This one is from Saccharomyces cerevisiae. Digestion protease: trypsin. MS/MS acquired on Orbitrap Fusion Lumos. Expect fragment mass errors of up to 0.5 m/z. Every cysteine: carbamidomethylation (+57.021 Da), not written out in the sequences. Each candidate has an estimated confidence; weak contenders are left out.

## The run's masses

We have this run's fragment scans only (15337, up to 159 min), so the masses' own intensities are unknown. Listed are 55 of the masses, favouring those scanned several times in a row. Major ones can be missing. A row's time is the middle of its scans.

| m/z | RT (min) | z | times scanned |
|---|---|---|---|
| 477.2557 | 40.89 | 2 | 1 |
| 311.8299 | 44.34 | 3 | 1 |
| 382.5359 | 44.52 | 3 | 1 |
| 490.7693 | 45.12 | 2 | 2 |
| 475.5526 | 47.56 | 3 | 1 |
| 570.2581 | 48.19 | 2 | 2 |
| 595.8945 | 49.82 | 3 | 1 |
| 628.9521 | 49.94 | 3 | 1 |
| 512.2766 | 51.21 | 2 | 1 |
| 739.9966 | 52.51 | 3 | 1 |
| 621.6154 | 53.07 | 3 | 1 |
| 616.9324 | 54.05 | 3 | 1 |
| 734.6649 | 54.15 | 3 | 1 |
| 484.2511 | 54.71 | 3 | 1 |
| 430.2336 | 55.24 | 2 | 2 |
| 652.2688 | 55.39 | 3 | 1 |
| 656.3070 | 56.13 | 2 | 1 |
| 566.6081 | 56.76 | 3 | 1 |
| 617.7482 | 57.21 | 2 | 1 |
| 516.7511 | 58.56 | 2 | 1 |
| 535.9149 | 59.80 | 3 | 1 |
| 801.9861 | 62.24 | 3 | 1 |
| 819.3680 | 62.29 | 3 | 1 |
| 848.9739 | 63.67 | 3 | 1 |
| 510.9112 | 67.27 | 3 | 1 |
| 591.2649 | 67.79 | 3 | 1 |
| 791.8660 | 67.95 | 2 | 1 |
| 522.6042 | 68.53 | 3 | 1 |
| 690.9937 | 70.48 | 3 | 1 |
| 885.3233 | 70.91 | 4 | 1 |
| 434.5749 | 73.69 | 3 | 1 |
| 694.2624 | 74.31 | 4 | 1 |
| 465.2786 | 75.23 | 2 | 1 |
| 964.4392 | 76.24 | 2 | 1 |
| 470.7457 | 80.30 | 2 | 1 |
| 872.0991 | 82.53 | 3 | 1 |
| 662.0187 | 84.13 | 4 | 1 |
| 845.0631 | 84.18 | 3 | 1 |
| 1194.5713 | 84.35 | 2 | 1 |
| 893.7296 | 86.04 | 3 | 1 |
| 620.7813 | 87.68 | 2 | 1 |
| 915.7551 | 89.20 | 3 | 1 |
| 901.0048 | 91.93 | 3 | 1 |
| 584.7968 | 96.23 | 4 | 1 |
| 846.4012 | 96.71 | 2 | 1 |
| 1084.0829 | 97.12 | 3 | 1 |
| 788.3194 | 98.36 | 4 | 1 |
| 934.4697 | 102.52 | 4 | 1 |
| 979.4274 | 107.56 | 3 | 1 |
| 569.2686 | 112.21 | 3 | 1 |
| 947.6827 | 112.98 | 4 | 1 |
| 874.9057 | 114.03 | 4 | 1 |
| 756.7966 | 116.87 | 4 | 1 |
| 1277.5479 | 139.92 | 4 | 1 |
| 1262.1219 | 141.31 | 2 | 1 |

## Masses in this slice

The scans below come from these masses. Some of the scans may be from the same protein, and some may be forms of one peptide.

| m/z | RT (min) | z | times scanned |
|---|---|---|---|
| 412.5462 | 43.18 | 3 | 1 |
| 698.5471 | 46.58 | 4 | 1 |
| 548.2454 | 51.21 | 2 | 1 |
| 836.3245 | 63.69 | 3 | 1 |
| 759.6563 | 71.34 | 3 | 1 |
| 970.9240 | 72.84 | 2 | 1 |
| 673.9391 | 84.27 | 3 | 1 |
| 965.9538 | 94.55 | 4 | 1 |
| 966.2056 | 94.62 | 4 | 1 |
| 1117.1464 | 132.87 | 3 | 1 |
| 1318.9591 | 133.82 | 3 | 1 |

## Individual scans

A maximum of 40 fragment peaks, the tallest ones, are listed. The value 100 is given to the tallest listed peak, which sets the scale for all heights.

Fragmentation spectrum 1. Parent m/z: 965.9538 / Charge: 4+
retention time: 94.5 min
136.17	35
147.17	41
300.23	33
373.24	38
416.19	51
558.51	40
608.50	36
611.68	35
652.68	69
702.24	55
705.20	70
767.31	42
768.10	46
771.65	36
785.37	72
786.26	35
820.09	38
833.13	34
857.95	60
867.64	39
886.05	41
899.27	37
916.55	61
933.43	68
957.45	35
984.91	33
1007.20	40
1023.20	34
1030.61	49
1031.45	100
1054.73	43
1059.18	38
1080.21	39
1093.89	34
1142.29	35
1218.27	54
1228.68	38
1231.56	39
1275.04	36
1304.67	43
Peptide call: RY[Phospho]SNTTINNANGGTSAGSTTGAALSRS[Phospho]PSNQQYLLK
Estimated probability: 25%
Could also be: RYS[Phospho]NTTINNANGGTSAGSTTGAALSRS[Phospho]PSNQQYLLK (confidence 20%); RY[Phospho]SNTTINNANGGTSAGSTTGAALSRSPS[Phospho]NQQYLLK (confidence 10%); RYS[Phospho]NTTINNANGGTSAGSTTGAALSRSPS[Phospho]NQQYLLK (confidence 5%)
These differ only in where the modification sits.
Protein: Protein VHS2 (VHS2, P40463), if the peptide is right
What each peak is for the leading candidate:
136.17	35 <immonium Y>
147.17	41 <y1>
300.23	33 <unknown>
373.24	38 <y3>
416.19	51 <unknown>
558.51	40 <unknown>
608.50	36 <b10++>
611.68	35 <unknown>
652.68	69 <unknown>
702.24	55 <b5>
705.20	70 <unknown>
767.31	42 <unknown>
768.10	46 <unknown>
771.65	36 <unknown>
785.37	72 <unknown>
786.26	35 <unknown>
820.09	38 <unknown>
833.13	34 <unknown>
857.95	60 <unknown>
867.64	39 <unknown>
886.05	41 <unknown>
899.27	37 <unknown>
916.55	61 <b7>
933.43	68 <unknown>
957.45	35 <unknown>
984.91	33 <unknown>
1007.20	40 <unknown>
1023.20	34 <unknown>
1030.61	49 <b8>
1031.45	100 <unknown>
1054.73	43 <unknown>
1059.18	38 <unknown>
1080.21	39 <y20++>
1093.89	34 <unknown>
1142.29	35 <unknown>
1218.27	54 <unknown>
1228.68	38 <unknown>
1231.56	39 <unknown>
1275.04	36 <unknown>
1304.67	43 <unknown>

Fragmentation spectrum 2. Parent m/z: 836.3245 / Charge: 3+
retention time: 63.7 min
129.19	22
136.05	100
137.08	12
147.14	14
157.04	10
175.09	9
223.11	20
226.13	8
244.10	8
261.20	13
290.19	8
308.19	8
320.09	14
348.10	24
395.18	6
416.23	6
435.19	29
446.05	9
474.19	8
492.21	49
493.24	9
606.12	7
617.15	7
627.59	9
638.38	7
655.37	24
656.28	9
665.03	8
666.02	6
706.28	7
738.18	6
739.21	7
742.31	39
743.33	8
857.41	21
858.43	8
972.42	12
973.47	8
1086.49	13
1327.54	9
Peptide call: YGSSSNDDSYGSSNNDDSYGSSNK
Estimated probability: 80%
Protein: Stress protein DDR48 (DDR48, P18899), if the peptide is right
What each peak is:
129.19	22 <y1-H2O>
136.05	100 <immonium Y>
137.08	12 <unknown>
147.14	14 <y1>
157.04	10 <unknown>
175.09	9 <y3++>
223.11	20 <unknown>
226.13	8 <unknown>
244.10	8 <y2-NH3>
261.20	13 <y2>
290.19	8 <b3-H2O>
308.19	8 <b3>
320.09	14 <unknown>
348.10	24 <y3>
395.18	6 <b4>
416.23	6 <unknown>
435.19	29 <y4>
446.05	9 <unknown>
474.19	8 <y5-H2O>
492.21	49 <y5>
493.24	9 <y5 13C>
606.12	7 <unknown>
617.15	7 <unknown>
627.59	9 <unknown>
638.38	7 <y6-NH3>
655.37	24 <y6>
656.28	9 <y6 13C>
665.03	8 <unknown>
666.02	6 <unknown>
706.28	7 <unknown>
738.18	6 <unknown>
739.21	7 <unknown>
742.31	39 <y7>
743.33	8 <y7 13C>
857.41	21 <y8>
858.43	8 <y8 13C>
972.42	12 <y9>
973.47	8 <y9 13C>
1086.49	13 <y10>
1327.54	9 <unknown>

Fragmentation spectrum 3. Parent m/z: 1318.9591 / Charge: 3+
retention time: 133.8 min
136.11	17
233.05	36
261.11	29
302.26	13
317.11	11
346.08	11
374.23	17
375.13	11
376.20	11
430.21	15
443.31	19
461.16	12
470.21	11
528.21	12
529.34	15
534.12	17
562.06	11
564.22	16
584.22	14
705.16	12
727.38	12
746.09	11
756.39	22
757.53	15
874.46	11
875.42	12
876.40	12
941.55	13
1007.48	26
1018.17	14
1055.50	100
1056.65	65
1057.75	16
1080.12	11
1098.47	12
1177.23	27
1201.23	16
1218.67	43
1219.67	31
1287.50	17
Peptide call: GEDPYISLPNQEDS[Phospho]QEEKQELQVYPSDNLVLAAR
Estimated probability: 75%
Could also be: GEDPYIS[Phospho]LPNQEDSQEEKQELQVYPSDNLVLAAR (confidence 10%)
These differ only in where the modification sits.
Protein: Periodic tryptophan protein 1 (PWP1, P21304)
What each peak is for the leading candidate:
136.11	17 <immonium Y>
233.05	36 <unknown>
261.11	29 <unknown>
302.26	13 <b3>
317.11	11 <y3>
346.08	11 <unknown>
374.23	17 <unknown>
375.13	11 <unknown>
376.20	11 <unknown>
430.21	15 <y4>
443.31	19 <unknown>
461.16	12 <unknown>
470.21	11 <unknown>
528.21	12 <y10++>
529.34	15 <y5>
534.12	17 <a5>
562.06	11 <b5>
564.22	16 <unknown>
584.22	14 <unknown>
705.16	12 <unknown>
727.38	12 <unknown>
746.09	11 <unknown>
756.39	22 <y7>
757.53	15 <unknown>
874.46	11 <unknown>
875.42	12 <b8>
876.40	12 <unknown>
941.55	13 <y9-NH3>
1007.48	26 <unknown>
1018.17	14 <unknown>
1055.50	100 <y10>
1056.65	65 <y10 13C>
1057.75	16 <unknown>
1080.12	11 <unknown>
1098.47	12 <unknown>
1177.23	27 <unknown>
1201.23	16 <unknown>
1218.67	43 <y11>
1219.67	31 <y11 13C>
1287.50	17 <unknown>

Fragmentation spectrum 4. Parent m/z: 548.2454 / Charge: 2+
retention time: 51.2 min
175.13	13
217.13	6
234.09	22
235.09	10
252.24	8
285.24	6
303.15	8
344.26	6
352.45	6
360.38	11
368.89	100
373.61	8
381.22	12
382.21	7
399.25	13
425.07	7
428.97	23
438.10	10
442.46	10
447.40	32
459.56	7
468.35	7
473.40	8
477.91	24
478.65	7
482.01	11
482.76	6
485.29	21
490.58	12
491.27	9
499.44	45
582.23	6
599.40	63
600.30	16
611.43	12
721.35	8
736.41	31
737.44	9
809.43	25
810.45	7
Peptide call: NFHNLS[Phospho]QR
Estimated probability: 98%
Protein: Protein VHS2 (VHS2, P40463)
What each peak is:
175.13	13 <y1>
217.13	6 <unknown>
234.09	22 <a2>
235.09	10 <unknown>
252.24	8 <unknown>
285.24	6 <y2-H2O>
303.15	8 <y2>
344.26	6 <unknown>
352.45	6 <unknown>
360.38	11 <unknown>
368.89	100 <y6-H3PO4++>
373.61	8 <unknown>
381.22	12 <b3-H2O>
382.21	7 <unknown>
399.25	13 <b3>
425.07	7 <unknown>
428.97	23 <unknown>
438.10	10 <unknown>
442.46	10 <y7-H3PO4++>
447.40	32 <unknown>
459.56	7 <unknown>
468.35	7 <unknown>
473.40	8 <unknown>
477.91	24 <unknown>
478.65	7 <unknown>
482.01	11 <unknown>
482.76	6 <unknown>
485.29	21 <y4-H3PO4>
490.58	12 <unknown>
491.27	9 <y7++>
499.44	45 <prec-H3PO4++>
582.23	6 <unknown>
599.40	63 <y5-H3PO4>
600.30	16 <y5-H3PO4 13C>
611.43	12 <unknown>
721.35	8 <unknown>
736.41	31 <y6-H3PO4>
737.44	9 <y6-H3PO4 13C>
809.43	25 <unknown>
810.45	7 <unknown>

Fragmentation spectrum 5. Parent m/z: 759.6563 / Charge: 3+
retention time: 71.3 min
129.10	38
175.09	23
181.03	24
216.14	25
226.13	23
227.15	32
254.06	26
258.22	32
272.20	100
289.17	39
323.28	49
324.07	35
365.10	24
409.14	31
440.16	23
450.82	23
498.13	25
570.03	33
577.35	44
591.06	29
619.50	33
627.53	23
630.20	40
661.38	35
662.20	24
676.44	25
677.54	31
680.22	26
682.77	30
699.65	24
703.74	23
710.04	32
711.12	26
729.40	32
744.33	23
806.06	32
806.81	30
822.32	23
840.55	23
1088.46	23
Peptide call: TRS[Phospho]LSSQSFDNETS[Phospho]PAHPR
Estimated probability: 45%
Could also be: TRSLS[Phospho]SQSFDNETS[Phospho]PAHPR (confidence 25%); TRSLSS[Phospho]QSFDNETS[Phospho]PAHPR (confidence 10%); TRSLSSQS[Phospho]FDNETS[Phospho]PAHPR (confidence 10%)
These differ only in where the modification sits.
Protein: Protein VHS2 (VHS2, P40463)
What each peak is for the leading candidate:
129.10	38 <unknown>
175.09	23 <y1>
181.03	24 <unknown>
216.14	25 <unknown>
226.13	23 <unknown>
227.15	32 <unknown>
254.06	26 <y2-H2O>
258.22	32 <b2>
272.20	100 <y2>
289.17	39 <y5++>
323.28	49 <unknown>
324.07	35 <unknown>
365.10	24 <unknown>
409.14	31 <y3>
440.16	23 <b4-H3PO4>
450.82	23 <unknown>
498.13	25 <unknown>
570.03	33 <unknown>
577.35	44 <y5>
591.06	29 <unknown>
619.50	33 <unknown>
627.53	23 <unknown>
630.20	40 <unknown>
661.38	35 <unknown>
662.20	24 <unknown>
676.44	25 <unknown>
677.54	31 <unknown>
680.22	26 <unknown>
682.77	30 <unknown>
699.65	24 <unknown>
703.74	23 <unknown>
710.04	32 <unknown>
711.12	26 <unknown>
729.40	32 <unknown>
744.33	23 <y6>
806.06	32 <unknown>
806.81	30 <unknown>
822.32	23 <b7-H2O>
840.55	23 <b7>
1088.46	23 <y9 or y18++>

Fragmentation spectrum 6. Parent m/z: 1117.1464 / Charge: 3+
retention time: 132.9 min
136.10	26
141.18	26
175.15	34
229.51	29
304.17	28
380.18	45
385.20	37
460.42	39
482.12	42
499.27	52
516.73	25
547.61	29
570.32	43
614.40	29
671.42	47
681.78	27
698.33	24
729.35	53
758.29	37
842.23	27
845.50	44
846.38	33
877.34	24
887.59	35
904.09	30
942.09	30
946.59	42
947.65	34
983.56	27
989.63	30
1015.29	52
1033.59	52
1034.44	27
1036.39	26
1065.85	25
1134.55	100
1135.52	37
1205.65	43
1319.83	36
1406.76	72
Peptide call: FYS[Phospho]YADMLSDDNNNNVSNATSTSSTANPLR
Estimated probability: 80%
Could also be: FYSYADMLS[Phospho]DDNNNNVSNATSTSSTANPLR (confidence 15%)
These differ only in where the modification sits.
Protein: Protein VHS2 (VHS2, P40463)
What each peak is for the leading candidate:
136.10	26 <immonium Y>
141.18	26 <unknown>
175.15	34 <y1>
229.51	29 <unknown>
304.17	28 <unknown>
380.18	45 <b3-H3PO4>
385.20	37 <y3>
460.42	39 <unknown>
482.12	42 <unknown>
499.27	52 <y4>
516.73	25 <unknown>
547.61	29 <unknown>
570.32	43 <y5>
614.40	29 <b5-H3PO4>
671.42	47 <y6>
681.78	27 <unknown>
698.33	24 <unknown>
729.35	53 <b6-H3PO4>
758.29	37 <y7>
842.23	27 <unknown>
845.50	44 <y8>
846.38	33 <unknown>
877.34	24 <unknown>
887.59	35 <unknown>
904.09	30 <unknown>
942.09	30 <unknown>
946.59	42 <y9>
947.65	34 <unknown>
983.56	27 <unknown>
989.63	30 <unknown>
1015.29	52 <unknown>
1033.59	52 <y10>
1034.44	27 <y10 13C>
1036.39	26 <unknown>
1065.85	25 <unknown>
1134.55	100 <y11>
1135.52	37 <y11 13C>
1205.65	43 <y12>
1319.83	36 <y13 or y25++>
1406.76	72 <y14>

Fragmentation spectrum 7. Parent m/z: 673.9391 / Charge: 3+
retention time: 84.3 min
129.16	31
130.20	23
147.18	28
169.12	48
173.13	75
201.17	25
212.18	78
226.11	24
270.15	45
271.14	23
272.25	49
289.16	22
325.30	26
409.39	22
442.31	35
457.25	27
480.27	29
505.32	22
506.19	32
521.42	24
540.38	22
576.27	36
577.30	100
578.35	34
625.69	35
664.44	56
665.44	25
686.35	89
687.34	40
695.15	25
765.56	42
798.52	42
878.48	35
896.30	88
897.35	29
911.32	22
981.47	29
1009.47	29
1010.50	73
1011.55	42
Peptide call: SLSS[Phospho]QS[Phospho]FDNETSPAHPR
Estimated probability: 35%
Could also be: SLS[Phospho]SQS[Phospho]FDNETSPAHPR (confidence 30%); SLS[Phospho]S[Phospho]QSFDNETSPAHPR (confidence 15%)
These differ only in where the modification sits.
Protein: Protein VHS2 (VHS2, P40463), if the peptide is right
What each peak is for the leading candidate:
129.16	31 <unknown>
130.20	23 <unknown>
147.18	28 <unknown>
169.12	48 <unknown>
173.13	75 <a2>
201.17	25 <b2>
212.18	78 <unknown>
226.11	24 <unknown>
270.15	45 <unknown>
271.14	23 <unknown>
272.25	49 <y2>
289.16	22 <y5++>
325.30	26 <unknown>
409.39	22 <y3>
442.31	35 <unknown>
457.25	27 <unknown>
480.27	29 <y4>
505.32	22 <unknown>
506.19	32 <unknown>
521.42	24 <unknown>
540.38	22 <unknown>
576.27	36 <unknown>
577.30	100 <y5>
578.35	34 <y5 13C>
625.69	35 <unknown>
664.44	56 <y6>
665.44	25 <y6 13C>
686.35	89 <unknown>
687.34	40 <unknown>
695.15	25 <unknown>
765.56	42 <y7>
798.52	42 <unknown>
878.48	35 <unknown>
896.30	88 <unknown>
897.35	29 <unknown>
911.32	22 <unknown>
981.47	29 <unknown>
1009.47	29 <unknown>
1010.50	73 <unknown>
1011.55	42 <unknown>

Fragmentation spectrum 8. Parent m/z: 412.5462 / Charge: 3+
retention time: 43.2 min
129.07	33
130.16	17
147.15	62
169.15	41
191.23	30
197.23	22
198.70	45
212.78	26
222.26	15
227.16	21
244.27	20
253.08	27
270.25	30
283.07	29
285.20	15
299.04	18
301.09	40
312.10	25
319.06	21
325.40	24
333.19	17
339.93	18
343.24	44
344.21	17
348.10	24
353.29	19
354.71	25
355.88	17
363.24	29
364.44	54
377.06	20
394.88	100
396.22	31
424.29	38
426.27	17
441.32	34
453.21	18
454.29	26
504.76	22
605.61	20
Peptide call: no reliable match

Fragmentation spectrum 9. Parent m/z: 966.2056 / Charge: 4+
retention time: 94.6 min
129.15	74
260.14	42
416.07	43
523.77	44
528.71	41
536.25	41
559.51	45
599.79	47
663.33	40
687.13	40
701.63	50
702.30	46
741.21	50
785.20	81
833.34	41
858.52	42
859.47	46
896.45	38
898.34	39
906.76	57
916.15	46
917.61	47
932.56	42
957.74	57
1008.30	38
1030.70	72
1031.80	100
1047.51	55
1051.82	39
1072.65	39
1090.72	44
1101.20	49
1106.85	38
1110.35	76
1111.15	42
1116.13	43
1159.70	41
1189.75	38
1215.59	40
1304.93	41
Peptide call: RYS[Phospho]NTTINNANGGTSAGSTTGAALSRS[Phospho]PSNQQYLLK picked at isotope +1
Estimated probability: 15%
Could also be: RY[Phospho]SNTTINNANGGTSAGSTTGAALSRS[Phospho]PSNQQYLLK picked at isotope +1 (confidence 10%); RYSNT[Phospho]TINNANGGTSAGSTTGAALSRS[Phospho]PSNQQYLLK picked at isotope +1 (confidence 5%); RY[Phospho]SNTTINNANGGTS[Phospho]AGSTTGAALSRSPSNQQYLLK picked at isotope +1 (confidence 5%)
These differ only in where the modification sits.
Protein: Protein VHS2 (VHS2, P40463), if the peptide is right
What each peak is for the leading candidate:
129.15	74 <a1 or y1-H2O>
260.14	42 <y2>
416.07	43 <unknown>
523.77	44 <unknown>
528.71	41 <unknown>
536.25	41 <y4>
559.51	45 <b10-H3PO4++>
599.79	47 <unknown>
663.33	40 <unknown>
687.13	40 <unknown>
701.63	50 <y19+++>
702.30	46 <b5>
741.21	50 <unknown>
785.20	81 <unknown>
833.34	41 <unknown>
858.52	42 <unknown>
859.47	46 <unknown>
896.45	38 <unknown>
898.34	39 <unknown>
906.76	57 <y7 or y27+++>
916.15	46 <unknown>
917.61	47 <unknown>
932.56	42 <b8-H3PO4>
957.74	57 <y17++>
1008.30	38 <y18++>
1030.70	72 <b8>
1031.80	100 <unknown>
1047.51	55 <unknown>
1051.82	39 <y19++>
1072.65	39 <unknown>
1090.72	44 <y9>
1101.20	49 <unknown>
1106.85	38 <unknown>
1110.35	76 <y22-H3PO4++>
1111.15	42 <unknown>
1116.13	43 <unknown>
1159.70	41 <unknown>
1189.75	38 <unknown>
1215.59	40 <b10>
1304.93	41 <unknown>

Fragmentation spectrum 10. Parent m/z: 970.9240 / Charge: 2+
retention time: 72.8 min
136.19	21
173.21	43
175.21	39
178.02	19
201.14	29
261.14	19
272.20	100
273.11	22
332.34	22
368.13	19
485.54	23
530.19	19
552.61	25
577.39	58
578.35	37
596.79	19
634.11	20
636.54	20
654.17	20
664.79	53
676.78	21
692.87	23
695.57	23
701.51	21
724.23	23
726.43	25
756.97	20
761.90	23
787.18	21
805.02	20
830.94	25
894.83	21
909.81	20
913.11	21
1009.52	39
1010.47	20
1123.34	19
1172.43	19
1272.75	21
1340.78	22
Peptide call: SLS[Phospho]SQSFDNETSPAHPR picked at isotope +1
Estimated probability: 65%
Could also be: SLSS[Phospho]QSFDNETSPAHPR picked at isotope +1 (confidence 10%); S[Phospho]LSSQSFDNETSPAHPR picked at isotope +1 (confidence 5%)
These differ only in where the modification sits.
Protein: Protein VHS2 (VHS2, P40463), if the peptide is right
What each peak is for the leading candidate:
136.19	21 <unknown>
173.21	43 <a2>
175.21	39 <y1>
178.02	19 <unknown>
201.14	29 <b2>
261.14	19 <unknown>
272.20	100 <y2>
273.11	22 <unknown>
332.34	22 <unknown>
368.13	19 <b3>
485.54	23 <unknown>
530.19	19 <unknown>
552.61	25 <unknown>
577.39	58 <y5>
578.35	37 <unknown>
596.79	19 <unknown>
634.11	20 <unknown>
636.54	20 <unknown>
654.17	20 <unknown>
664.79	53 <unknown>
676.78	21 <unknown>
692.87	23 <unknown>
695.57	23 <unknown>
701.51	21 <unknown>
724.23	23 <unknown>
726.43	25 <unknown>
756.97	20 <unknown>
761.90	23 <unknown>
787.18	21 <y14++>
805.02	20 <unknown>
830.94	25 <unknown>
894.83	21 <unknown>
909.81	20 <unknown>
913.11	21 <unknown>
1009.52	39 <unknown>
1010.47	20 <unknown>
1123.34	19 <unknown>
1172.43	19 <unknown>
1272.75	21 <unknown>
1340.78	22 <unknown>

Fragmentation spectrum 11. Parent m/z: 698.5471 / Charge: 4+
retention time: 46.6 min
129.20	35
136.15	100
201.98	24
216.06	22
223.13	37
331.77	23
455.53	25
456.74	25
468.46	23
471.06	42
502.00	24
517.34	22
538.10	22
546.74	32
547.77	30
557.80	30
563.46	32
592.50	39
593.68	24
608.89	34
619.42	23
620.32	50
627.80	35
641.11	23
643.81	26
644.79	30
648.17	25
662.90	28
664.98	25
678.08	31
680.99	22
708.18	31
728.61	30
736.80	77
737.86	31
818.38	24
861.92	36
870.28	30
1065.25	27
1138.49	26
Peptide call: KSSYGSNNDDSYGSNNDDSYGSSNKK picked at isotope +1
Estimated probability: 90%
Protein: Stress protein DDR48 (DDR48, P18899)
What each peak is:
129.20	35 <y1-H2O>
136.15	100 <immonium Y>
201.98	24 <unknown>
216.06	22 <b2>
223.13	37 <unknown>
331.77	23 <unknown>
455.53	25 <unknown>
456.74	25 <unknown>
468.46	23 <unknown>
471.06	42 <unknown>
502.00	24 <unknown>
517.34	22 <unknown>
538.10	22 <unknown>
546.74	32 <unknown>
547.77	30 <unknown>
557.80	30 <unknown>
563.46	32 <y5>
592.50	39 <unknown>
593.68	24 <unknown>
608.89	34 <unknown>
619.42	23 <unknown>
620.32	50 <y6>
627.80	35 <unknown>
641.11	23 <unknown>
643.81	26 <unknown>
644.79	30 <unknown>
648.17	25 <unknown>
662.90	28 <unknown>
664.98	25 <y12++>
678.08	31 <unknown>
680.99	22 <unknown>
708.18	31 <y13++>
728.61	30 <unknown>
736.80	77 <y14++>
737.86	31 <unknown>
818.38	24 <y15++>
861.92	36 <y16++>
870.28	30 <y8>
1065.25	27 <unknown>
1138.49	26 <b11-NH3>

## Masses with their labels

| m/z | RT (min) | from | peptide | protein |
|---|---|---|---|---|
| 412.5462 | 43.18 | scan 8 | not assigned | - |
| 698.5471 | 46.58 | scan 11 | KSSYGSNNDDSYGSNNDDSYGSSNKK picked at isotope +1 | DDR48 |
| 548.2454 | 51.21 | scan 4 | NFHNLS[Phospho]QR | VHS2 |
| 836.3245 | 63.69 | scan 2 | YGSSSNDDSYGSSNNDDSYGSSNK (uncertain) | DDR48, if the peptide is right |
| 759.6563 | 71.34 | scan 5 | TRS[Phospho]LSSQSFDNETS[Phospho]PAHPR (site uncertain) | VHS2 |
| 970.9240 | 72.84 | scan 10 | SLS[Phospho]SQSFDNETSPAHPR picked at isotope +1 (uncertain) | VHS2, if the peptide is right |
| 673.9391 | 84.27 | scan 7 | SLSS[Phospho]QS[Phospho]FDNETSPAHPR (only a guess) | VHS2, if the peptide is right |
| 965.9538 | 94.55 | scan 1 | RY[Phospho]SNTTINNANGGTSAGSTTGAALSRS[Phospho]PSNQQYLLK (only a guess) | VHS2, if the peptide is right |
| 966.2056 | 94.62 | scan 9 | RYS[Phospho]NTTINNANGGTSAGSTTGAALSRS[Phospho]PSNQQYLLK picked at isotope +1 (only a guess) | VHS2, if the peptide is right |
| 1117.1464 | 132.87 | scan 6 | FYS[Phospho]YADMLSDDNNNNVSNATSTSSTANPLR (site uncertain) | VHS2 |
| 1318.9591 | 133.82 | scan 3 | GEDPYISLPNQEDS[Phospho]QEEKQELQVYPSDNLVLAAR (site uncertain) | PWP1 |

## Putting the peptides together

- Scans 4, 5 and 6: 3 peptides of Protein VHS2 (VHS2, P40463). These scans cover residues 79-86, 170-188 and 200-229 of its 436 residues. Scans 1, 7, 9 and 10 may belong here too.